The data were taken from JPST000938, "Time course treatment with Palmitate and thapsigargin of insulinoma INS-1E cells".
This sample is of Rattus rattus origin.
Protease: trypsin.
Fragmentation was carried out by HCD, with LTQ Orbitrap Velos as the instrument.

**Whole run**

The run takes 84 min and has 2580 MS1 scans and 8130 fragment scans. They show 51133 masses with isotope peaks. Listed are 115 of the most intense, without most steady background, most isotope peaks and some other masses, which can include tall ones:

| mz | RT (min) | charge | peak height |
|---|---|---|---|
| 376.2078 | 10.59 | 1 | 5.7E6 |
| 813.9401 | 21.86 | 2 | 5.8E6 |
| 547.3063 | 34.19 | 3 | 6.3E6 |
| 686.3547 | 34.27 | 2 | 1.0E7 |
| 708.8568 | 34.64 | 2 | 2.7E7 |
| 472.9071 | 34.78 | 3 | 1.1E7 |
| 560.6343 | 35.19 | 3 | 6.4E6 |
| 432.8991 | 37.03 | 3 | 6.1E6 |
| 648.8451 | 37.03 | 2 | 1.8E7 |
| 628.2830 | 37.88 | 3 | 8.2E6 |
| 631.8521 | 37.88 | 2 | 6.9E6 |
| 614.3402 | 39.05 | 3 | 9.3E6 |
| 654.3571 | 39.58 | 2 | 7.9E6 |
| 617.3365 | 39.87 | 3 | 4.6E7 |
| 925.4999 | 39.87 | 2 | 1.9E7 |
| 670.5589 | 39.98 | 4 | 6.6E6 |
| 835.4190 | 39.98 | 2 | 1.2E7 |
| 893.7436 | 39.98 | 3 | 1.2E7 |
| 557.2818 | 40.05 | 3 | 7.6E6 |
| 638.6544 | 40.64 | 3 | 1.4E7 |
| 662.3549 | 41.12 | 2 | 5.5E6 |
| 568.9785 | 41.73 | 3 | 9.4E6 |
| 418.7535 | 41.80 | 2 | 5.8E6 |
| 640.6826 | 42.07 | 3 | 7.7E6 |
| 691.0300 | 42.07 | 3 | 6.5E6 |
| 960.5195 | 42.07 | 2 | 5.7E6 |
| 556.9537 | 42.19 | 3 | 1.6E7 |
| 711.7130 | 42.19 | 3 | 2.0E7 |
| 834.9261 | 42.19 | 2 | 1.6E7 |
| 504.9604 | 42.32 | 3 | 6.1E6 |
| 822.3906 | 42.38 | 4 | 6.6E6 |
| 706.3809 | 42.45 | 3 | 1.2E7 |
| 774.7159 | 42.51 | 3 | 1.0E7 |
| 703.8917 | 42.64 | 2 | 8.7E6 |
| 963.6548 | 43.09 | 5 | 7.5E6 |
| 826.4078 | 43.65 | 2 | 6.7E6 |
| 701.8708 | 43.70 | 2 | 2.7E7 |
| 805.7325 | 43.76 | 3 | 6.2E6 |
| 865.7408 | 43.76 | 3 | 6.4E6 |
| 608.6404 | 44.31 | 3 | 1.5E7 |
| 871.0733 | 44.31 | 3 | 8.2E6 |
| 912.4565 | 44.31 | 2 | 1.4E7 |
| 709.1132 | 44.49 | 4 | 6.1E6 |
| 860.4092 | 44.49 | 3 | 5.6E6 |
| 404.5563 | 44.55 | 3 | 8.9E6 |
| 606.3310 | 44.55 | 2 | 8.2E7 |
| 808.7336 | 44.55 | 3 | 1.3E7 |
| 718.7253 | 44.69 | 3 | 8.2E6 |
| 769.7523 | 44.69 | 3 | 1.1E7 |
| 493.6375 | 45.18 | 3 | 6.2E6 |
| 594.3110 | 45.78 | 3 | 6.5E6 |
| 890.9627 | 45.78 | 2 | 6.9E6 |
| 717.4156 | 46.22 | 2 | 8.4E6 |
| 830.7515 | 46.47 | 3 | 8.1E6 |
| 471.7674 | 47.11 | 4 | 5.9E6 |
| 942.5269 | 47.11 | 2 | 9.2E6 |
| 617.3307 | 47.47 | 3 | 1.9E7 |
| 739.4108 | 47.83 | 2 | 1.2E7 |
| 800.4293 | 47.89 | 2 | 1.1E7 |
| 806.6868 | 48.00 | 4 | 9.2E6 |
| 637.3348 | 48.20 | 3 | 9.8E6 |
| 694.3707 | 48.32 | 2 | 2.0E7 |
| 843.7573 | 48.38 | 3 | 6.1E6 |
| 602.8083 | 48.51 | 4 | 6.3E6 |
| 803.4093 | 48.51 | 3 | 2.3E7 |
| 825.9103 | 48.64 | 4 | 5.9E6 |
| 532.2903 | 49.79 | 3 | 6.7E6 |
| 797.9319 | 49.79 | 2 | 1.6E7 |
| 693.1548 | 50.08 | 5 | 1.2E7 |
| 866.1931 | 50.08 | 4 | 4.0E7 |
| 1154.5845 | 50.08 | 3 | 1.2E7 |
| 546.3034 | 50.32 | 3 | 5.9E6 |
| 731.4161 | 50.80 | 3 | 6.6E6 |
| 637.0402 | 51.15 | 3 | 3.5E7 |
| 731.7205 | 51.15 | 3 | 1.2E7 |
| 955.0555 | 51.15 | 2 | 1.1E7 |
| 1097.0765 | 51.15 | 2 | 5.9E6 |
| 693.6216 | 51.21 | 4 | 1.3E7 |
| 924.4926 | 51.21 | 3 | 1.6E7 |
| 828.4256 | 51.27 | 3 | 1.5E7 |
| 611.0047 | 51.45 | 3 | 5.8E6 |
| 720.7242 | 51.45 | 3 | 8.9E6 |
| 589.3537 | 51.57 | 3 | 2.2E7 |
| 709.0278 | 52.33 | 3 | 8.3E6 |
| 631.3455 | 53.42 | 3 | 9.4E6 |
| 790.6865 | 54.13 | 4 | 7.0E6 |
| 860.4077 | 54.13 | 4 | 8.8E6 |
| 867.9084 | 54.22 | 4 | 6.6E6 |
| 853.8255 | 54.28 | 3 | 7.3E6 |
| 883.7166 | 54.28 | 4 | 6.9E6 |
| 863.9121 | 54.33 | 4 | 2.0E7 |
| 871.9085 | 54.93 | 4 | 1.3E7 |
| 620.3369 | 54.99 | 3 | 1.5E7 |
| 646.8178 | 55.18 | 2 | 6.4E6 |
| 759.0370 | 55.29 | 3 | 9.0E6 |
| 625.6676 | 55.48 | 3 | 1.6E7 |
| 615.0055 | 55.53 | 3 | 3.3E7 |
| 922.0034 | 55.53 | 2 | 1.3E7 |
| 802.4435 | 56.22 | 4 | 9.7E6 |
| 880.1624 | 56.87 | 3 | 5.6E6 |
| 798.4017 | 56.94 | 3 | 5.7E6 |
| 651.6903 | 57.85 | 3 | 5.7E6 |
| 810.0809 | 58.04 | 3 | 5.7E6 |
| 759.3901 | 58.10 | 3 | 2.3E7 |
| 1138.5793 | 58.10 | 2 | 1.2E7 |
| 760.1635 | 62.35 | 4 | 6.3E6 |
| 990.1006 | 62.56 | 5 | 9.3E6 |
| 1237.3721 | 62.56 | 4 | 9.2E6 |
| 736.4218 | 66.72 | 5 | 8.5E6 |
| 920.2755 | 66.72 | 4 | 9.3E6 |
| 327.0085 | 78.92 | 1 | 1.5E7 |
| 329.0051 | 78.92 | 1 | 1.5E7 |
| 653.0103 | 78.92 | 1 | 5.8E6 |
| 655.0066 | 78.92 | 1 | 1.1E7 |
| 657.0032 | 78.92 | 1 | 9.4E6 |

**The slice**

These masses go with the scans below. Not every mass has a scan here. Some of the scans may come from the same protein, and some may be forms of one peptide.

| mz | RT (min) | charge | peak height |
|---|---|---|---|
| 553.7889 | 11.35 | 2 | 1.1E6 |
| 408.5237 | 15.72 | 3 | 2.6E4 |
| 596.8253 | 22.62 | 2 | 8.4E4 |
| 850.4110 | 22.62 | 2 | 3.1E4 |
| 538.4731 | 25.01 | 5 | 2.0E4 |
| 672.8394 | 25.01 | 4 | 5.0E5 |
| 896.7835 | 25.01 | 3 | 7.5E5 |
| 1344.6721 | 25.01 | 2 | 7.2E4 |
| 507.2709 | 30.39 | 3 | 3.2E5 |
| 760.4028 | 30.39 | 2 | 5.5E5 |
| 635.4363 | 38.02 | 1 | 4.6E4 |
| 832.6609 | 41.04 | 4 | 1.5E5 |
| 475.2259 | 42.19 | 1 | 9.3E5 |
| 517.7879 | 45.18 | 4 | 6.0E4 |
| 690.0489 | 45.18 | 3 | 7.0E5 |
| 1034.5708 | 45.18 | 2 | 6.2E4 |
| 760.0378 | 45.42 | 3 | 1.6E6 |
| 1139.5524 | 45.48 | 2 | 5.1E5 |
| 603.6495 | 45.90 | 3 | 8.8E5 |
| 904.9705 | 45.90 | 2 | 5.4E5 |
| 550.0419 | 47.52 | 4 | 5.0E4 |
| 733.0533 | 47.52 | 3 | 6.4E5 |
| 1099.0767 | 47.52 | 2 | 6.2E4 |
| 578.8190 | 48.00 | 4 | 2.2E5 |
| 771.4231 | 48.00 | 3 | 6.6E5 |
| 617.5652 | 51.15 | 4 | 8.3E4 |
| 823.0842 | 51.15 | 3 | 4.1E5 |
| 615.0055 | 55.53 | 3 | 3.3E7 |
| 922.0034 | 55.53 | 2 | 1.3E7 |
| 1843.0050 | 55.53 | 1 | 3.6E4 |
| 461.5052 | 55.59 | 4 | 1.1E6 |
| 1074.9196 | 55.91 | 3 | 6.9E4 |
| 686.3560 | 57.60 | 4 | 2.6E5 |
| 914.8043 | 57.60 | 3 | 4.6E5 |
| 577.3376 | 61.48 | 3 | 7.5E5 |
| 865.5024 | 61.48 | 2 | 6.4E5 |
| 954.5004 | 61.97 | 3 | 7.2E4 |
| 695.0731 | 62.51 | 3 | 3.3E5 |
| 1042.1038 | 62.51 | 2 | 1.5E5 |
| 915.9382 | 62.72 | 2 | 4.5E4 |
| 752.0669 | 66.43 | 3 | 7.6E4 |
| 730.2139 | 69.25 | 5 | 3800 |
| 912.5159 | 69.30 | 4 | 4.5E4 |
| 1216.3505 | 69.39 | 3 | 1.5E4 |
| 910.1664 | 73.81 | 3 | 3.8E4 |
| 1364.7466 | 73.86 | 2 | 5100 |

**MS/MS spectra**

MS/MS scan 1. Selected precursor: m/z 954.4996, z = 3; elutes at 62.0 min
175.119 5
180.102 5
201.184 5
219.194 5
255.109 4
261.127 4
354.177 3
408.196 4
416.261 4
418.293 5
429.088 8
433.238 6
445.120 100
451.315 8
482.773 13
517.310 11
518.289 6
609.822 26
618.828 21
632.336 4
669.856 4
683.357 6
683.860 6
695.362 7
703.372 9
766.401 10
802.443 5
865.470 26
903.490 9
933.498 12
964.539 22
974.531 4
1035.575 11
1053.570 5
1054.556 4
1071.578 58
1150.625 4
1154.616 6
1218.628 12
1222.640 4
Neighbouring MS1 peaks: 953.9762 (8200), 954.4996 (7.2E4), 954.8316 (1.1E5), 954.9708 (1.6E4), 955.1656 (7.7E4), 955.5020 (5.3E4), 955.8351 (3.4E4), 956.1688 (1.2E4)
Best hit: (itraq8)-FQDAVVANSFFIM(ox)PATVADATAVR
Match probability: 99%
From: E3 ubiquitin-protein ligase UBR4 (Ubr4, Q2TL32, Rattus norvegicus)
Peak labels:
m/z 1071.578: y11
m/z 865.470: b5
m/z 964.539: b6
m/z 1218.628: y12
m/z 517.310: y5
m/z 1035.575: b7
m/z 766.401: b4
m/z 703.372: y7
m/z 903.490: y9
m/z 695.362: b3
m/z 1154.616: y12-64
m/z 1053.570: y11-18
m/z 175.119: y1
m/z 802.443: y8
m/z 974.531: y10
m/z 1054.556: y11-17
m/z 632.336: y6
m/z 408.196: int(FIM(ox))
m/z 261.127: int(IM(ox))

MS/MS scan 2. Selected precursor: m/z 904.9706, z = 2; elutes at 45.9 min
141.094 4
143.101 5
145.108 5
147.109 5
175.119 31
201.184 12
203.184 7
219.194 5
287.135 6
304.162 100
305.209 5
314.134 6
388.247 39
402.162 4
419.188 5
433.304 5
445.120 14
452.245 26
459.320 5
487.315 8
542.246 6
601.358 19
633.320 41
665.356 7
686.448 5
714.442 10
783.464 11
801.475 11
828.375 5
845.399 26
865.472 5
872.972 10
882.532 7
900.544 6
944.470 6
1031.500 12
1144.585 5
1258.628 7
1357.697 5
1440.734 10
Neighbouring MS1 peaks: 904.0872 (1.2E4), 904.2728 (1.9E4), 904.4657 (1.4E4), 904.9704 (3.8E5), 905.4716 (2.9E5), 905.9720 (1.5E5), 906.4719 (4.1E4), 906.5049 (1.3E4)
Best hit: (itraq8)-M(ox)VNLSVPDTIDER
Match probability: 99%
From: Lymphocyte cytosolic protein 1 (Lcp1, A0A8I6G984, Rattus norvegicus)
Peak labels:
m/z 304.162: y2
m/z 633.320: y5
m/z 175.119: y1
m/z 452.245: b1
m/z 845.399: y7
m/z 601.358: b3-64
m/z 1031.500: y9
m/z 801.475: b5-64
m/z 872.972: precursor-64^2
m/z 714.442: b4-64
m/z 487.315: b2-64
m/z 1258.628: y11
m/z 665.356: b3
m/z 314.134: int(PDT)
m/z 900.544: b6-64
m/z 944.470: y8
m/z 542.246: int(PDTID)
m/z 287.135: y2-17
m/z 1144.585: y10
m/z 1357.697: y12
m/z 828.375: y7-17
m/z 865.472: b5
m/z 305.209: intact tag
m/z 419.188: y3
m/z 402.162: y3-17

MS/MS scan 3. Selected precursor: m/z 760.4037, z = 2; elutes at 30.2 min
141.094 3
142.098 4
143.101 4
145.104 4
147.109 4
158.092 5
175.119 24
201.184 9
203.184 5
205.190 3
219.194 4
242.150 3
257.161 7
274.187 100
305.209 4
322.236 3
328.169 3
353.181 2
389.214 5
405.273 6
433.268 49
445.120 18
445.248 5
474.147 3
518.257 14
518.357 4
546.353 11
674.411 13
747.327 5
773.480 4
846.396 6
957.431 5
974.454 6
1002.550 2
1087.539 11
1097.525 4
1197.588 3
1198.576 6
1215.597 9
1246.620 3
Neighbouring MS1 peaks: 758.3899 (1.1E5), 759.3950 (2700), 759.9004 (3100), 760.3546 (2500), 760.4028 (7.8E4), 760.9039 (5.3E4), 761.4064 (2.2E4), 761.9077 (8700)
Best hit: (itraq8)-QIQVNDEDVR
Match probability: 99%
From: Ras-related protein Rab-23 (Rab23, D3ZRM5, Rattus norvegicus)
Peak labels:
m/z 274.187: y2
m/z 433.268: b1
m/z 175.119: y1
m/z 518.257: y4
m/z 674.411: b3
m/z 546.353: b2
m/z 1087.539: y9
m/z 257.161: y2-17
m/z 405.273: a1
m/z 974.454: y8
m/z 846.396: y7
m/z 389.214: y3
m/z 158.092: y1-17
m/z 957.431: y8-17
m/z 747.327: y6
m/z 518.357: a2
m/z 305.209: intact tag
m/z 773.480: b4
m/z 474.147: int(NDED)
m/z 1246.620: b8
m/z 242.150: int(IQ)
m/z 1002.550: b6

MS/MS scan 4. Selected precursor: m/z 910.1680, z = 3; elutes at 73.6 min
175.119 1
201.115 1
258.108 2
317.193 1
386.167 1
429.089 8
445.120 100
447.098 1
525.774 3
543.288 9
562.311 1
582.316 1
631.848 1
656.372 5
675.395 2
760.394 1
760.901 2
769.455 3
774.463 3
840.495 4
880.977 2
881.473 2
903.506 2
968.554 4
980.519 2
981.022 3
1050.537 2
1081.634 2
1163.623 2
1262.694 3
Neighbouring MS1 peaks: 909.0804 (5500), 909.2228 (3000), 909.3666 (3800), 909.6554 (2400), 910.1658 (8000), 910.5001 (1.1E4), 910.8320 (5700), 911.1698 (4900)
Best hit: (itraq8)-EQIVEM(ox)LVQEQLQAILPEAAR
Match probability: 99%
From: SCAN domain-containing protein 1 (Scand1, A6KIA5, Rattus norvegicus)
Peak labels:
m/z 543.288: y5
m/z 656.372: y6
m/z 968.554: y9
m/z 840.495: y8
m/z 1262.694: b8
m/z 769.455: y7
m/z 774.463: b4
m/z 1050.537: b6
m/z 675.395: b3
m/z 1163.623: b7
m/z 903.506: b5
m/z 1081.634: y10
m/z 386.167: int(QEQ)
m/z 562.311: b2
m/z 175.119: y1
m/z 317.193: y3

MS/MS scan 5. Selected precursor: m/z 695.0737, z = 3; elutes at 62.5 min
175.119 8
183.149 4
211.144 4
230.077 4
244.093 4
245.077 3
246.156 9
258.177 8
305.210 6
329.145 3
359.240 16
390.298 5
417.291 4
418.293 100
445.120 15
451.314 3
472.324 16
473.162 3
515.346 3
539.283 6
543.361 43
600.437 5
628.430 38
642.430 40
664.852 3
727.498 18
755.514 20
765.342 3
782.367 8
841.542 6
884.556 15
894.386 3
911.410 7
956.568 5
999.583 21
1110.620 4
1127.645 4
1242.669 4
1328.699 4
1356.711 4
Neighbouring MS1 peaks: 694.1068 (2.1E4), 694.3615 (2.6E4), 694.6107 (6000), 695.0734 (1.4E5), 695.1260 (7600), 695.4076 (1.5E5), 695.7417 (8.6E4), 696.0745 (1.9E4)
Best hit: (itraq8)-LPIVNDQDELVAIIAR
Match probability: 99%
From: Inosine-5'-monophosphate dehydrogenase 1 (Impdh1, D3ZLZ7, Rattus norvegicus)
Peak labels:
m/z 418.293: b1
m/z 543.361: y5
m/z 642.430: y6
m/z 628.430: b3
m/z 999.583: y9
m/z 755.514: y7
m/z 727.498: b4
m/z 359.240: y3
m/z 472.324: y4
m/z 884.556: y8
m/z 246.156: y2
m/z 175.119: y1
m/z 539.283: int(PIVND)
m/z 841.542: b5
m/z 305.210: intact tag
m/z 390.298: a1
m/z 600.437: a3
m/z 956.568: b6
m/z 211.144: int(PI)
m/z 1328.699: b9
m/z 183.149: int(PI-28)
m/z 1127.645: y10
m/z 1356.711: y12
m/z 230.077: int(ND)
m/z 1110.620: y10-17
m/z 244.093: int(DQ)
m/z 1242.669: y11
m/z 245.077: int(DE)
m/z 329.145: int(VND)
m/z 473.162: int(NDQD)
m/z 515.346: b2

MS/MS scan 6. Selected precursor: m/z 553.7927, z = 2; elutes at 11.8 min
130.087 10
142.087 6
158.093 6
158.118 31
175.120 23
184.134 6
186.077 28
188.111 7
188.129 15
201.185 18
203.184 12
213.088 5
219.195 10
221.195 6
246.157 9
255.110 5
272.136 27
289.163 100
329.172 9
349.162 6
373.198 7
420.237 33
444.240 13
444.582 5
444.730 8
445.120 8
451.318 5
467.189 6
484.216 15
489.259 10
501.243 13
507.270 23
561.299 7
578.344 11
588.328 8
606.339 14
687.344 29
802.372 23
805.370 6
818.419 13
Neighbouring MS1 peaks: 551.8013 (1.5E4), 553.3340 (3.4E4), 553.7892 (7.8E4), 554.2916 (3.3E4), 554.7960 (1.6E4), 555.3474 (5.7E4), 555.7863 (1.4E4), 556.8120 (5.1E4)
Best hit: (itraq8)-DSVPDNR
Match probability: 99%
From: RNA transcription, translation and transport factor protein (Rtraf, Q6QI16, Rattus norvegicus)
Peak labels:
m/z 289.163: y2
m/z 420.237: b1
m/z 687.344: y6
m/z 272.136: y2-17
m/z 175.120: y1
m/z 507.270: b2
m/z 484.216: y4-17
m/z 606.339: b3
m/z 818.419: b5
m/z 501.243: y4
m/z 578.344: a3
m/z 489.259: b2-18
m/z 588.328: b3-18
m/z 158.093: y1-17
m/z 213.088: int(PD)

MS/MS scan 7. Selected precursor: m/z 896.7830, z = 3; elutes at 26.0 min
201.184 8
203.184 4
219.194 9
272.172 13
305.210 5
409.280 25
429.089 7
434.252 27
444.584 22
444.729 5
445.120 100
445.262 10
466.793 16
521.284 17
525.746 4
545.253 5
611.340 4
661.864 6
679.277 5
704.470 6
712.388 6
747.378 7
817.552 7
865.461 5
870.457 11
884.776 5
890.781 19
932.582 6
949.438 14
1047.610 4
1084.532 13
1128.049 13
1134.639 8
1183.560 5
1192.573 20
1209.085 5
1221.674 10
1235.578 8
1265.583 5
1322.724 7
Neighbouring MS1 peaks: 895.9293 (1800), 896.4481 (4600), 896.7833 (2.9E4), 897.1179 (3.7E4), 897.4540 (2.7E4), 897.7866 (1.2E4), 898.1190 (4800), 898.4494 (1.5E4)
Best hit: (itraq8)-ESPESDTGSATTSSDDIK(itraq8)PR
Match probability: 99%
From: BTB/POZ domain-containing protein 8 (Btbd8, D4A0X3, Rattus norvegicus)
Peak labels:
m/z 434.252: b1
m/z 409.280: y4^2
m/z 890.781: precursor-18^3
m/z 521.284: b2
m/z 466.793: y5^2
m/z 949.438: b6
m/z 272.172: y2
m/z 1084.532: y18^2
m/z 1128.049: y19^2
m/z 870.457: y14^2
m/z 1221.674: y8
m/z 1134.639: y7
m/z 817.552: y4
m/z 747.378: b4
m/z 1322.724: y9
m/z 704.470: y3
m/z 712.388: y10^2
m/z 661.864: y9^2
m/z 932.582: y5
m/z 1209.085: b18^2
m/z 1265.583: b10
m/z 305.210: intact tag
m/z 1047.610: y6
m/z 611.340: y8^2

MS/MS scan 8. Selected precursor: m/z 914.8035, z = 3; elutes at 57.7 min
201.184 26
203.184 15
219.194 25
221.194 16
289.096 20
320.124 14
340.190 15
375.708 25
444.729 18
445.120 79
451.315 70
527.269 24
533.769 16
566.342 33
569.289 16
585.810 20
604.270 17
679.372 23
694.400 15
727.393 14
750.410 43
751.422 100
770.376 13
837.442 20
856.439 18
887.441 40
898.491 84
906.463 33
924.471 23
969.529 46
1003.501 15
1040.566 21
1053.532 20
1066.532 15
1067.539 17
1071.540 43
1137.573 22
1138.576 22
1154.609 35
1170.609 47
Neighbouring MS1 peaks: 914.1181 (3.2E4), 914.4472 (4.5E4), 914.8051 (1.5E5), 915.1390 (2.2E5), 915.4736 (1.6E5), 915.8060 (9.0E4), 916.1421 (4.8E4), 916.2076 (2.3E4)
Best hit: (itraq8)-M(ox)NLASSFVN(deam)GFVNAAFGQDK(itraq8)
Match probability: 90%
From: 26S proteasome non-ATPase regulatory subunit 2 (Psmd2, Q4FZT9, Rattus norvegicus)
Peak labels:
m/z 751.422: y4
m/z 898.491: y5
m/z 451.315: y1
m/z 1170.609: b8
m/z 969.529: y6
m/z 1071.540: b7
m/z 750.410: b4
m/z 1154.609: y8
m/z 906.463: b6-18
m/z 566.342: y2
m/z 924.471: b6
m/z 679.372: b3
m/z 1138.576: y8-17 iso1
m/z 1137.573: y8-17
m/z 1040.566: y7
m/z 837.442: b5
m/z 1053.532: b7-18
m/z 569.289: y8-17^2
m/z 694.400: y3
m/z 320.124: int(N(deam)GF)

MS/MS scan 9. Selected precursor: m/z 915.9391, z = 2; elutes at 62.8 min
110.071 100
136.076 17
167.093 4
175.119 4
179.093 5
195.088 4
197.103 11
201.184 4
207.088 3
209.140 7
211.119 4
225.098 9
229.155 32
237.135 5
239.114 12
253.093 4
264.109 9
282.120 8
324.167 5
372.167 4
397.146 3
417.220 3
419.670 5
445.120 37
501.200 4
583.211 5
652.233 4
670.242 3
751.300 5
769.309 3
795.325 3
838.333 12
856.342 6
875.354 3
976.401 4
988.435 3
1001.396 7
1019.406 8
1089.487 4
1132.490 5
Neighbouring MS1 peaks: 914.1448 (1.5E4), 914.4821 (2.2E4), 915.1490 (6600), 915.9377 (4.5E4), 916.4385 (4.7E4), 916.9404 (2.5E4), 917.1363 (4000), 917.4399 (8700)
Best hit: unidentified

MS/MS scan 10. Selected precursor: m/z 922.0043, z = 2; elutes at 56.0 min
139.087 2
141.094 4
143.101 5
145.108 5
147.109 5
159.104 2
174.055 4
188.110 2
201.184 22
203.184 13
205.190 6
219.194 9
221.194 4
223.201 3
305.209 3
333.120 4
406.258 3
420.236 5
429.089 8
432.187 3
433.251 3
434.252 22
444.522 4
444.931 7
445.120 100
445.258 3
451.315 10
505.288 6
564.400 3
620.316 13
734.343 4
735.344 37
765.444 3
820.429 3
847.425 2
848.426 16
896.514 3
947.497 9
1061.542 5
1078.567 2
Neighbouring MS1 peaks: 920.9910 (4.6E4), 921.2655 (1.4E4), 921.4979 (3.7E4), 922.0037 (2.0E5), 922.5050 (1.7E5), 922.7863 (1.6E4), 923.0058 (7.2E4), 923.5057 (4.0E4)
Best hit: (itraq8)-EADDIVNW(diox)LK(itraq8)
Match probability: 90%
From: Protein disulfide-isomerase (P4hb, P04785, Rattus norvegicus)
Peak labels:
m/z 735.344: b4
m/z 434.252: b1
m/z 848.426: b5
m/z 620.316: b3
m/z 451.315: y1
m/z 947.497: b6
m/z 505.288: b2
m/z 1061.542: b7
m/z 896.514: y4
m/z 564.400: y2
m/z 432.187: int(VNW(diox))
m/z 765.444: y3-17
m/z 820.429: a5
m/z 406.258: a1
m/z 305.209: intact tag

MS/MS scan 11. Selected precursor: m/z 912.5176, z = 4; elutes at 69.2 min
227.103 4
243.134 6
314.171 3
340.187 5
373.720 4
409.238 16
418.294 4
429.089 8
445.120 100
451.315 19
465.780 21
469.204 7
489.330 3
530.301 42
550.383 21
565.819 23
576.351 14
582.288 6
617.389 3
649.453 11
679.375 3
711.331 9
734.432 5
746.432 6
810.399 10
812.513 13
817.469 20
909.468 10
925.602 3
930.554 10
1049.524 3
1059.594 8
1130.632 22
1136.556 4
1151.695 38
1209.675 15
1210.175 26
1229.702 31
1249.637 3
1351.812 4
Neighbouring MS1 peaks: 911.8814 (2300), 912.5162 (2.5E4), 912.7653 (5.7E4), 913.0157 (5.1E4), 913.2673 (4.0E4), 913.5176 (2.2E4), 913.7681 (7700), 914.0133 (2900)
Best hit: (itraq8)-LAQEALEAVPQNEIEVVSASLPELYVVK(itraq8)
Match probability: 99%
From: Periodic tryptophan protein 2 homolog (Pwp2, D3ZV54, Rattus norvegicus)
Peak labels:
m/z 1151.695: y7
m/z 1229.702: b9
m/z 1210.175: y19^2 iso1
m/z 1130.632: b8
m/z 550.383: y2
m/z 817.469: b5
m/z 451.315: y1
m/z 1209.675: y19^2
m/z 576.351: y7^2
m/z 812.513: y4
m/z 649.453: y3
m/z 930.554: b6
m/z 711.331: int(PQNEIE)
m/z 1059.594: b7
m/z 469.204: int(PQNE)
m/z 582.288: int(PQNEI)
m/z 746.432: b4
m/z 243.134: int(LE)
m/z 340.187: int(LPE)
m/z 227.103: int(PE)
m/z 1351.812: y9
m/z 418.294: b1
m/z 925.602: y5
m/z 314.171: int(EAL)
m/z 489.330: b2
m/z 617.389: b3

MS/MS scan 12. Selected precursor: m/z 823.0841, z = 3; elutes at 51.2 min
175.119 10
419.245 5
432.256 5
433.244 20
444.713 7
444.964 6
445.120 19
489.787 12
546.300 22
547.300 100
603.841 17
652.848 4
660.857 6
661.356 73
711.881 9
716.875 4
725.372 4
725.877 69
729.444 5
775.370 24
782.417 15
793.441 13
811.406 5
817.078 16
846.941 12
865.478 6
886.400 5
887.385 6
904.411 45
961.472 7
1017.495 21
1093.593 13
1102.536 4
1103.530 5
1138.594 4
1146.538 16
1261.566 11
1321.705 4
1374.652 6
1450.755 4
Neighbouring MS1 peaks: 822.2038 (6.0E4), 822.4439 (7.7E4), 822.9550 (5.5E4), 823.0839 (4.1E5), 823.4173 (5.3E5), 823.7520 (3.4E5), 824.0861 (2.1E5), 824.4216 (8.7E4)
Best hit: (itraq8)-REFQLDLDEIENDNGTVR
Match probability: 99%
From: Cytoskeleton-associated protein 5 (Ckap5, A0A8I6ALB1, Rattus norvegicus)
Peak labels:
m/z 547.300: b6^2
m/z 661.356: b8^2
m/z 725.877: b9^2
m/z 904.411: y8
m/z 775.370: y7
m/z 546.300: y5
m/z 1017.495: y9
m/z 433.244: b4^2
m/z 603.841: b7^2
m/z 1146.538: y10
m/z 817.078: precursor-18^3
m/z 782.417: b10^2
m/z 1093.593: b6
m/z 846.941: b11^2
m/z 489.787: b5^2
m/z 1261.566: y11
m/z 175.119: y1
m/z 961.472: b13^2
m/z 865.478: b4
m/z 1374.652: y12
m/z 887.385: y8-17
m/z 886.400: y8-18
m/z 432.256: y4
m/z 1321.705: b8
m/z 716.875: b9-18^2
m/z 652.848: b8-17^2
m/z 1450.755: b9

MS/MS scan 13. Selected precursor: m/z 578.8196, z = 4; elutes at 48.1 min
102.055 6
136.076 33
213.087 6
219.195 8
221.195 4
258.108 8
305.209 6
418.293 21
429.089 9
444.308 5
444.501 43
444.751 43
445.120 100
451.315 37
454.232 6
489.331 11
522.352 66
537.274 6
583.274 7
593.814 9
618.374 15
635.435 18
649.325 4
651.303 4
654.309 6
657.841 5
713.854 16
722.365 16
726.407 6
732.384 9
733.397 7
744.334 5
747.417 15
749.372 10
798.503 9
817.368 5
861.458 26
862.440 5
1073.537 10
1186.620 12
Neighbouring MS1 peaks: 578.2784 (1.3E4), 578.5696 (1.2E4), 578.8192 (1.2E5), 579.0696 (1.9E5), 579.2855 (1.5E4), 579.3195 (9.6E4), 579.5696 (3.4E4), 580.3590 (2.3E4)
Best hit: (itraq8)-LAEENPDLQEAYIAK(itraq8)
Match probability: 99%
From: Ganglioside-induced differentiation-associated protein 1 (Gdap1, D4A5X7, Rattus norvegicus)
Peak labels:
m/z 522.352: y2
m/z 451.315: y1
m/z 136.076: imm(Y)
m/z 861.458: b5
m/z 418.293: b1
m/z 635.435: y3
m/z 747.417: b4
m/z 618.374: b3
m/z 1186.620: b8
m/z 489.331: b2
m/z 1073.537: b7
m/z 798.503: y4
m/z 258.108: int(QE)
m/z 583.274: int(PDLQE)
m/z 305.209: intact tag
m/z 213.087: int(PD)
m/z 102.055: imm(E)
m/z 454.232: int(PDLQ)
m/z 654.309: int(PDLQEA)
m/z 726.407: y10^2

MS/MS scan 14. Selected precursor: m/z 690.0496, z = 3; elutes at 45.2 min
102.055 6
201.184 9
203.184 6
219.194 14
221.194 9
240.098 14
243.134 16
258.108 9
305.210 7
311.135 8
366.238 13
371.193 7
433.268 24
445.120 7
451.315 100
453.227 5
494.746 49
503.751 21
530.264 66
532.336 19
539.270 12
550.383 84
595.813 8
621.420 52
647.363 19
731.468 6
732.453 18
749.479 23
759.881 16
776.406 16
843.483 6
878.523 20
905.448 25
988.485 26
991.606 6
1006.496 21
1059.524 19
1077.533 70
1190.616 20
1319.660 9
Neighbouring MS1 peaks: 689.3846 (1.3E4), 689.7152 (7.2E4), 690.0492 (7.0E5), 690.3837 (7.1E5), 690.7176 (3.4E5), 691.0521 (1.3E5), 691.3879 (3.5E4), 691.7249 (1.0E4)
Best hit: (itraq8)-QVDEETALEQAVK(itraq8)
Match probability: 99%
From: Calcineurin-binding protein cabin-1 (Cabin1, O88480, Rattus norvegicus)
Peak labels:
m/z 451.315: y1
m/z 550.383: y2
m/z 1077.533: b7
m/z 621.420: y3
m/z 988.485: b6-18
m/z 905.448: b5
m/z 433.268: b1
m/z 749.479: y4
m/z 1006.496: b6
m/z 878.523: y5
m/z 1190.616: b8
m/z 647.363: b3
m/z 532.336: b2
m/z 1059.524: b7-18
m/z 732.453: y4-17
m/z 776.406: b4
m/z 243.134: int(LE)
m/z 240.098: int(EQ-18)
m/z 1319.660: b9
m/z 258.108: int(EQ)
m/z 305.210: intact tag
m/z 371.193: int(LEQ)
m/z 991.606: y6
m/z 102.055: imm(E)
m/z 731.468: y4-18

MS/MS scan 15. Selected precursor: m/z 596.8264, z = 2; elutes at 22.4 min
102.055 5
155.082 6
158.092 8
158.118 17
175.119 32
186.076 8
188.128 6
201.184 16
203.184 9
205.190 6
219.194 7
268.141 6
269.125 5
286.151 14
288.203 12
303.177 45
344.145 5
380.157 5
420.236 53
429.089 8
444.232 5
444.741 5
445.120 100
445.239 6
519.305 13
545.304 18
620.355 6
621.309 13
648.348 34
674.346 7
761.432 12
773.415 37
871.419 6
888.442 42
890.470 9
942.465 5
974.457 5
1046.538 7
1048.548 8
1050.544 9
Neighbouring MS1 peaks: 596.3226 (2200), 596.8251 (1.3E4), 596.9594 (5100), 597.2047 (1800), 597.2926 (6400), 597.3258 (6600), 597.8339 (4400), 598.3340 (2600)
Best hit: (itraq8)-DVELEQR
Match probability: 99%
From: DOP1 leucine zipper like protein A (Dop1a, D4A0Y2, Rattus norvegicus)
Peak labels:
m/z 420.236: b1
m/z 303.177: y2
m/z 773.415: y6
m/z 648.348: b3
m/z 175.119: y1
m/z 545.304: y4
m/z 286.151: y2-17
m/z 519.305: b2
m/z 761.432: b4
m/z 890.470: b5
m/z 158.092: y1-17
m/z 674.346: y5
m/z 620.355: a3
m/z 102.055: imm(E)

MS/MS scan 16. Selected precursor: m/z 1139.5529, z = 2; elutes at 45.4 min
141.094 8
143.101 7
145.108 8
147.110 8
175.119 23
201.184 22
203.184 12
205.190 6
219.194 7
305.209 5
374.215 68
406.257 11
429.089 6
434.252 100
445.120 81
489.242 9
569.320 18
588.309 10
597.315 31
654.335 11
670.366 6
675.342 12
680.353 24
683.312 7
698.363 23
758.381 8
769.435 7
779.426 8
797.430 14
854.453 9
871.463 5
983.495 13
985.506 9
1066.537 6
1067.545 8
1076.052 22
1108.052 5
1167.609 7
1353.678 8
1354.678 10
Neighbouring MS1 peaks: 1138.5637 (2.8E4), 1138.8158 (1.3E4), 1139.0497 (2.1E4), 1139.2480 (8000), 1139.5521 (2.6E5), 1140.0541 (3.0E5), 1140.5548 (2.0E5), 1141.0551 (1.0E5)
Best hit: (itraq8)-EYTVGEM(ox)VNLM(ox)SVDAQR
Match probability: 99%
From: ATP-binding cassette sub-family C member 3 (Abcc3, O88563, Rattus norvegicus)
Peak labels:
m/z 434.252: b1
m/z 374.215: y3
m/z 597.315: b2
m/z 680.353: b3-18
m/z 698.363: b3
m/z 175.119: y1
m/z 569.320: a2
m/z 797.430: b4
m/z 983.495: b6
m/z 675.342: y6
m/z 406.257: a1
m/z 588.309: y5
m/z 854.453: b5
m/z 489.242: y4
m/z 985.506: y9-64
m/z 758.381: y7-64
m/z 1067.545: b7-64 iso1
m/z 779.426: b4-18
m/z 769.435: a4
m/z 1066.537: b7-64
m/z 670.366: a3
m/z 305.209: intact tag
m/z 871.463: y8-64

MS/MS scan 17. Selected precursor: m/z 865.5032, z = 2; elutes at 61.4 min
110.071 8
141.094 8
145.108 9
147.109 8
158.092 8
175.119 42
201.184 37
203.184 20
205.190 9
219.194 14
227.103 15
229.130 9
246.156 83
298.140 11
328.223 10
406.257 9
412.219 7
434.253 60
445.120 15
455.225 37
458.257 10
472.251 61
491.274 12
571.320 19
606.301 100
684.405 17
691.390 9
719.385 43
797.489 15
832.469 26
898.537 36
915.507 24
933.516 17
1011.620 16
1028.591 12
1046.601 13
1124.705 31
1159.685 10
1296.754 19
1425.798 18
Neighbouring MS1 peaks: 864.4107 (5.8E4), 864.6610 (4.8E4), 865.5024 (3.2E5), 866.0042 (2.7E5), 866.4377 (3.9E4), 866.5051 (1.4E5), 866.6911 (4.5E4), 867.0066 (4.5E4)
Best hit: (itraq8)-EGDLITLLVPEAR
Match probability: 99%
From: BAR/IMD domain-containing adapter protein 2 (Baiap2, Q6GMN2, Rattus norvegicus)
Peak labels:
m/z 606.301: b3
m/z 246.156: y2
m/z 472.251: y4
m/z 434.253: b1
m/z 719.385: b4
m/z 175.119: y1
m/z 455.225: y4-17
m/z 898.537: y8
m/z 1124.705: y10
m/z 832.469: b5
m/z 915.507: b6-18
m/z 571.320: y5
m/z 1296.754: y12
m/z 684.405: y6
m/z 933.516: b6
m/z 1011.620: y9
m/z 797.489: y7
m/z 227.103: int(PE)
m/z 1046.601: b7
m/z 491.274: b2
m/z 1028.591: b7-18
m/z 298.140: int(PEA)
m/z 328.223: int(LIT)
m/z 1159.685: b8
m/z 229.130: y2-17
m/z 691.390: a4
m/z 406.257: a1
m/z 158.092: y1-17

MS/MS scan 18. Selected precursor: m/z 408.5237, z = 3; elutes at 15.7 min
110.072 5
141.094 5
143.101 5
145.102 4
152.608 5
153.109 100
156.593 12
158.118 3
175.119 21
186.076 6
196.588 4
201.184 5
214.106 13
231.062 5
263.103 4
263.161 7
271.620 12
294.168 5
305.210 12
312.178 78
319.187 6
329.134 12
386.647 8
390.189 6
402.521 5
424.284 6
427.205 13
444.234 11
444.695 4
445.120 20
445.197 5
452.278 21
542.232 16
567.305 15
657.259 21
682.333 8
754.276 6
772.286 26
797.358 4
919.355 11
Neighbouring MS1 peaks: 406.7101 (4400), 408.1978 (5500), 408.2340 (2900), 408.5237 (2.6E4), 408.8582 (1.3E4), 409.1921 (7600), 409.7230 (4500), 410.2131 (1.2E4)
Best hit: (itraq8)-FDDDDHR
Match probability: 99%
From: Lupus La protein homolog (Ssb, P38656, Rattus norvegicus)
Peak labels:
m/z 312.178: y2
m/z 772.286: y6
m/z 452.278: b1
m/z 657.259: y5
m/z 175.119: y1
m/z 542.232: y4
m/z 567.305: b2
m/z 214.106: y3^2
m/z 427.205: y3
m/z 305.210: intact tag
m/z 156.593: y2^2
m/z 329.134: y5^2
m/z 271.620: y4^2
m/z 386.647: y6^2
m/z 682.333: b3
m/z 424.284: a1
m/z 754.276: y6-18
m/z 294.168: y2-18
m/z 231.062: int(DD)
m/z 402.521: precursor-18^3
m/z 110.072: imm(H)
m/z 797.358: b4

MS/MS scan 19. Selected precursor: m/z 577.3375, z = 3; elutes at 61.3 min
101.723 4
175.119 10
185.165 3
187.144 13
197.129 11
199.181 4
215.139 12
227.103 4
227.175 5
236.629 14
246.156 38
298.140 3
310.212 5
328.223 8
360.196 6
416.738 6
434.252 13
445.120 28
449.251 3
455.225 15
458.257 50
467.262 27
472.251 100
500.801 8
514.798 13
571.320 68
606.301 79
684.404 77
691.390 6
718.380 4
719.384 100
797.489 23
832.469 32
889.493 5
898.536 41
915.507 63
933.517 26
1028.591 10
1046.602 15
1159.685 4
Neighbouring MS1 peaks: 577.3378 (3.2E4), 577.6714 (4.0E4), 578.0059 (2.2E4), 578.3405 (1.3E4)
The same neutral mass as scan 17, in a different charge state and at about the same time. Recurring here: scan 17's b8, y1, y2, y4, y5, y6, y7 and y8.
Best hit: (itraq8)-EGDLITLLVPEAR
Match probability: 99%
From: BAR/IMD domain-containing adapter protein 2 (Baiap2, Q6GMN2, Rattus norvegicus)
Peak labels:
m/z 472.251: y4
m/z 719.384: b4
m/z 606.301: b3
m/z 684.404: y6
m/z 571.320: y5
m/z 915.507: b6-18
m/z 898.536: y8
m/z 246.156: y2
m/z 832.469: b5
m/z 933.517: b6
m/z 797.489: y7
m/z 1046.602: b7
m/z 455.225: y4-17
m/z 236.629: y4^2
m/z 187.144: int(IT-28)
m/z 434.252: b1
m/z 215.139: int(IT)
m/z 197.129: int(VP)
m/z 175.119: y1
m/z 1028.591: b7-18
m/z 328.223: int(LIT)
m/z 691.390: a4
m/z 310.212: int(LVP)
m/z 227.175: int(LI)
m/z 227.103: int(PE)
m/z 1159.685: b8
m/z 199.181: int(LI-28)
m/z 298.140: int(PEA)

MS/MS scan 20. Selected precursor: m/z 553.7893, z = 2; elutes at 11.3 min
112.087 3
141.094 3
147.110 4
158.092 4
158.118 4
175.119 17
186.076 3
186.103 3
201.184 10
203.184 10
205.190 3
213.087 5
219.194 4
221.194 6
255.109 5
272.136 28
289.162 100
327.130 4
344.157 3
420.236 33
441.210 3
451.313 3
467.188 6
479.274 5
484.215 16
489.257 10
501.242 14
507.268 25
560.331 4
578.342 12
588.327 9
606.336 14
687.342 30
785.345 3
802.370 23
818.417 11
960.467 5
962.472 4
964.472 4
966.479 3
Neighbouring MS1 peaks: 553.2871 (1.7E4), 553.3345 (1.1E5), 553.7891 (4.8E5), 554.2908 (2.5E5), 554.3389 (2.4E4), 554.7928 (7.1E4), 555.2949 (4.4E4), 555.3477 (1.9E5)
The same precursor as scan 6 and at about the same time. Recurring here: that scan's b1, b2, b3, b5, y1, y2, y4 and y6.
Best hit: (itraq8)-DSVPDNR
Match probability: 99%
From: RNA transcription, translation and transport factor protein (Rtraf, Q6QI16, Rattus norvegicus)
Peak labels:
m/z 289.162: y2
m/z 420.236: b1
m/z 687.342: y6
m/z 272.136: y2-17
m/z 507.268: b2
m/z 175.119: y1
m/z 484.215: y4-17
m/z 606.336: b3
m/z 501.242: y4
m/z 578.342: a3
m/z 818.417: b5
m/z 489.257: b2-18
m/z 588.327: b3-18
m/z 213.087: int(PD)
m/z 479.274: a2
m/z 327.130: int(PDN)
m/z 158.092: y1-17
m/z 112.087: imm(R-17)

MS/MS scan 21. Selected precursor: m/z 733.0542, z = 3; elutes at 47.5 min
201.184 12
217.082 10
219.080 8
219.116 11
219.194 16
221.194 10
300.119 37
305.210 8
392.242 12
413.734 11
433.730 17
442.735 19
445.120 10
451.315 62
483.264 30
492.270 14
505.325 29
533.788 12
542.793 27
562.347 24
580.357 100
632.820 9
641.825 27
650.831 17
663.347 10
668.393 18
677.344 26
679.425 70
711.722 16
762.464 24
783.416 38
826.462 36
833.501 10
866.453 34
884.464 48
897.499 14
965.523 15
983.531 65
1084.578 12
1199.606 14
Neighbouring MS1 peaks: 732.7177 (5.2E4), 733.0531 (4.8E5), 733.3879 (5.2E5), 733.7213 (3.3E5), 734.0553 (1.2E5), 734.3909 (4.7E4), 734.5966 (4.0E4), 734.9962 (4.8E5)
Best hit: (itraq8)-SIYDTVTDTAM(ox)VEK(itraq8)
Match probability: 99%
From: Unconventional myosin-VIIb (Myo7b, F1M885, Rattus norvegicus)
Peak labels:
m/z 580.357: y2
m/z 679.425: y3
m/z 983.531: b6
m/z 451.315: y1
m/z 884.464: b5
m/z 783.416: b4
m/z 826.462: y4
m/z 866.453: b5-18
m/z 505.325: b2
m/z 762.464: y4-64
m/z 562.347: y2-18
m/z 668.393: b3
m/z 711.722: precursor-64^3
m/z 965.523: b6-18
m/z 1199.606: b8
m/z 897.499: y5
m/z 392.242: b1
m/z 1084.578: b7
m/z 413.734: y4^2
m/z 833.501: y5-64
m/z 217.082: int(DT)
m/z 219.080: int(AM(ox))
m/z 305.210: intact tag

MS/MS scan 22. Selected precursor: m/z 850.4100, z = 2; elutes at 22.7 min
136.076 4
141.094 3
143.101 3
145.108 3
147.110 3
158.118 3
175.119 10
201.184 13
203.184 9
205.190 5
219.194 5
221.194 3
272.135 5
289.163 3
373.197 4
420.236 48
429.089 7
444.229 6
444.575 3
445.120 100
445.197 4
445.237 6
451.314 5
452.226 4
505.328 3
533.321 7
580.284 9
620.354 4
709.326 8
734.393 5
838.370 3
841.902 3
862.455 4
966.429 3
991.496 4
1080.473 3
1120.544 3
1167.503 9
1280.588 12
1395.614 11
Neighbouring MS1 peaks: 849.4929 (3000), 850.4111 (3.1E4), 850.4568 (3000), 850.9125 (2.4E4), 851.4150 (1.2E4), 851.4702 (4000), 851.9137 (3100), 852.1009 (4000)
Best hit: (itraq8)-DLSNQEEQYNR
Match probability: 99%
From: Zinc finger, C3H1-type containing (Zfc3h1, A0A8I6A504, Rattus norvegicus)
Peak labels:
m/z 420.236: b1
m/z 1280.588: y10
m/z 175.119: y1
m/z 580.284: y4
m/z 1167.503: y9
m/z 709.326: y5
m/z 533.321: b2
m/z 272.135: y2-17
m/z 734.393: b4
m/z 136.076: imm(Y)
m/z 862.455: b5
m/z 452.226: y3
m/z 991.496: b6
m/z 620.354: b3
m/z 1080.473: y8
m/z 838.370: y6
m/z 841.902: precursor-17^2
m/z 1120.544: b7
m/z 505.328: a2
m/z 966.429: y7
m/z 289.163: y2

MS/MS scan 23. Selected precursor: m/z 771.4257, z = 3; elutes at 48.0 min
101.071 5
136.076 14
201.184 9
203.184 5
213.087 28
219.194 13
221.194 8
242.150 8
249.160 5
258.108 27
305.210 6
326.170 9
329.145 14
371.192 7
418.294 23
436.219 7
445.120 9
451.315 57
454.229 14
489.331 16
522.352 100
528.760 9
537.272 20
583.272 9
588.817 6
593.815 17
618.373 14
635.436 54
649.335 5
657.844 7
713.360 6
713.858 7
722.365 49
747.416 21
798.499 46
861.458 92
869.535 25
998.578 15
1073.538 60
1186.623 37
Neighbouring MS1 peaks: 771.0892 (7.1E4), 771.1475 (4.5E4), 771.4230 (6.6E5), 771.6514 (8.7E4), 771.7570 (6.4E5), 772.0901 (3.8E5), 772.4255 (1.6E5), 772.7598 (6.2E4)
Same neutral mass as scan 13, at another charge and at about the same time. Shared peaks include that scan's b4, b5, b7, b8, y1, y2, y3 and y4.
Best hit: (itraq8)-LAEENPDLQEAYIAK(itraq8)
Match probability: 99%
From: Ganglioside-induced differentiation-associated protein 1 (Gdap1, D4A5X7, Rattus norvegicus)
Peak labels:
m/z 522.352: y2
m/z 861.458: b5
m/z 1073.538: b7
m/z 451.315: y1
m/z 635.436: y3
m/z 798.499: y4
m/z 1186.623: b8
m/z 213.087: int(PD)
m/z 258.108: int(QE)
m/z 869.535: y5
m/z 418.294: b1
m/z 747.416: b4
m/z 489.331: b2
m/z 998.578: y6
m/z 618.373: b3
m/z 136.076: imm(Y)
m/z 454.229: int(PDLQ)
m/z 329.145: int(QEA)
m/z 583.272: int(PDLQE)
m/z 326.170: int(PDL)
m/z 242.150: int(LQ)
m/z 371.192: int(LQE)
m/z 305.210: intact tag
m/z 101.071: imm(Q)

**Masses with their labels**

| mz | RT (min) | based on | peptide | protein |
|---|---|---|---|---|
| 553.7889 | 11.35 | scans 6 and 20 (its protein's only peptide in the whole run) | (itraq8)-DSVPDNR | Rtraf (rests on one peptide) |
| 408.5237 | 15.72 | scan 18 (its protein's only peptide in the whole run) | (itraq8)-FDDDDHR | Ssb (rests on one peptide) |
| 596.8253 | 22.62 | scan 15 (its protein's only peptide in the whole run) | (itraq8)-DVELEQR | Dop1a (rests on one peptide) |
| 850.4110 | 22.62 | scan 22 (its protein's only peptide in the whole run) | (itraq8)-DLSNQEEQYNR | Zfc3h1 (rests on one peptide) |
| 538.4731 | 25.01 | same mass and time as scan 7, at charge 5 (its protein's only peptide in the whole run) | (itraq8)-ESPESDTGSATTSSDDIK(itraq8)PR | Btbd8 (rests on one peptide) |
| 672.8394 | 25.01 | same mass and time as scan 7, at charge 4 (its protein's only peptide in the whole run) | (itraq8)-ESPESDTGSATTSSDDIK(itraq8)PR | Btbd8 (rests on one peptide) |
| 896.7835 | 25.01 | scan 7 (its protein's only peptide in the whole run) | (itraq8)-ESPESDTGSATTSSDDIK(itraq8)PR | Btbd8 (rests on one peptide) |
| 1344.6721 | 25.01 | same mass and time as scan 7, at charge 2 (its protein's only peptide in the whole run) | (itraq8)-ESPESDTGSATTSSDDIK(itraq8)PR | Btbd8 (rests on one peptide) |
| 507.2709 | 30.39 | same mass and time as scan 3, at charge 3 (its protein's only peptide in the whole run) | (itraq8)-QIQVNDEDVR | Rab23 (rests on one peptide) |
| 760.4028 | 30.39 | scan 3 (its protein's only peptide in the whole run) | (itraq8)-QIQVNDEDVR | Rab23 (rests on one peptide) |
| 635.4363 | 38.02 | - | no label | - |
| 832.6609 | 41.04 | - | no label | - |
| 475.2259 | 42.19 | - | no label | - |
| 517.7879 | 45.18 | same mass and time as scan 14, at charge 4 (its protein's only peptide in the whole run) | (itraq8)-QVDEETALEQAVK(itraq8) | Cabin1 (rests on one peptide) |
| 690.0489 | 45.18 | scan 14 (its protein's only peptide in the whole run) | (itraq8)-QVDEETALEQAVK(itraq8) | Cabin1 (rests on one peptide) |
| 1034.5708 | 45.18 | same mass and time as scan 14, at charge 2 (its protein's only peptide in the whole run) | (itraq8)-QVDEETALEQAVK(itraq8) | Cabin1 (rests on one peptide) |
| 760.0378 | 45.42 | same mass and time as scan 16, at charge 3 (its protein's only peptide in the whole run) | (itraq8)-EYTVGEM(ox)VNLM(ox)SVDAQR | Abcc3 (rests on one peptide) |
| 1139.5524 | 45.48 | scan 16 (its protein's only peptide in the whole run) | (itraq8)-EYTVGEM(ox)VNLM(ox)SVDAQR | Abcc3 (rests on one peptide) |
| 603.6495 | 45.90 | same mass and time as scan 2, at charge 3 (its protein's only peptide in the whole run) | (itraq8)-M(ox)VNLSVPDTIDER | Lcp1 (rests on one peptide) |
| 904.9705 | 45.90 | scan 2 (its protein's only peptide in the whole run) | (itraq8)-M(ox)VNLSVPDTIDER | Lcp1 (rests on one peptide) |
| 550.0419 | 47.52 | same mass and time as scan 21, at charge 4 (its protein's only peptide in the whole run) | (itraq8)-SIYDTVTDTAM(ox)VEK(itraq8) | Myo7b (rests on one peptide) |
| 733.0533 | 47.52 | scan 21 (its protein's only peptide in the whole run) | (itraq8)-SIYDTVTDTAM(ox)VEK(itraq8) | Myo7b (rests on one peptide) |
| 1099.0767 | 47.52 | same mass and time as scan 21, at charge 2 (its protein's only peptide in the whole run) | (itraq8)-SIYDTVTDTAM(ox)VEK(itraq8) | Myo7b (rests on one peptide) |
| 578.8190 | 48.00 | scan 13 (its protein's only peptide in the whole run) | (itraq8)-LAEENPDLQEAYIAK(itraq8) | Gdap1 (rests on one peptide) |
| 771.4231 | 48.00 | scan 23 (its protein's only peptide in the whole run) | (itraq8)-LAEENPDLQEAYIAK(itraq8) | Gdap1 (rests on one peptide) |
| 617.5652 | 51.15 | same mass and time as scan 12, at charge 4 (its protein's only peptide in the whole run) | (itraq8)-REFQLDLDEIENDNGTVR | Ckap5 (rests on one peptide) |
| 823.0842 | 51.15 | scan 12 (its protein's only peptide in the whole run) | (itraq8)-REFQLDLDEIENDNGTVR | Ckap5 (rests on one peptide) |
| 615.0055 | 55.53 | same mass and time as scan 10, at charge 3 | (itraq8)-EADDIVNW(diox)LK(itraq8) | P4hb |
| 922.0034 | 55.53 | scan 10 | (itraq8)-EADDIVNW(diox)LK(itraq8) | P4hb |
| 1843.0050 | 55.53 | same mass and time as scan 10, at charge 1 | (itraq8)-EADDIVNW(diox)LK(itraq8) | P4hb |
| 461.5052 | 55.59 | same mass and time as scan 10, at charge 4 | (itraq8)-EADDIVNW(diox)LK(itraq8) | P4hb |
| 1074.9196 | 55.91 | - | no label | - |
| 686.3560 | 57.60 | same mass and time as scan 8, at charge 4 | (itraq8)-M(ox)NLASSFVN(deam)GFVNAAFGQDK(itraq8) | Psmd2 |
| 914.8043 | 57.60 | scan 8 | (itraq8)-M(ox)NLASSFVN(deam)GFVNAAFGQDK(itraq8) | Psmd2 |
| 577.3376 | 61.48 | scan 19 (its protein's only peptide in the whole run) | (itraq8)-EGDLITLLVPEAR | Baiap2 (rests on one peptide) |
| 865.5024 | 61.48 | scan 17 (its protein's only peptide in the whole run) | (itraq8)-EGDLITLLVPEAR | Baiap2 (rests on one peptide) |
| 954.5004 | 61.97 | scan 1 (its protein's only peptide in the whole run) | (itraq8)-FQDAVVANSFFIM(ox)PATVADATAVR | Ubr4 (rests on one peptide) |
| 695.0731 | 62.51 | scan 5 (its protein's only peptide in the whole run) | (itraq8)-LPIVNDQDELVAIIAR | Impdh1 (rests on one peptide) |
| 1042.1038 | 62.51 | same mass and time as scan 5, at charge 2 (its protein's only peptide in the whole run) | (itraq8)-LPIVNDQDELVAIIAR | Impdh1 (rests on one peptide) |
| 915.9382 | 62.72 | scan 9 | no label | - |
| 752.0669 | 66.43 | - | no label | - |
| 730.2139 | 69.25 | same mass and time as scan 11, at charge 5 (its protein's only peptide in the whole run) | (itraq8)-LAQEALEAVPQNEIEVVSASLPELYVVK(itraq8) | Pwp2 (rests on one peptide) |
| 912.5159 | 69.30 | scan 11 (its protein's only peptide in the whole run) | (itraq8)-LAQEALEAVPQNEIEVVSASLPELYVVK(itraq8) | Pwp2 (rests on one peptide) |
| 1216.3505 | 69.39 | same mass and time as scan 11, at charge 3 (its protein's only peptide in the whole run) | (itraq8)-LAQEALEAVPQNEIEVVSASLPELYVVK(itraq8) | Pwp2 (rests on one peptide) |
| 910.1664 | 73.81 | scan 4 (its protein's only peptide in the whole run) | (itraq8)-EQIVEM(ox)LVQEQLQAILPEAAR | Scand1 (rests on one peptide) |
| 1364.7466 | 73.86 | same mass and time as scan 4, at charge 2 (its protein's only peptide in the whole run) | (itraq8)-EQIVEM(ox)LVQEQLQAILPEAAR | Scand1 (rests on one peptide) |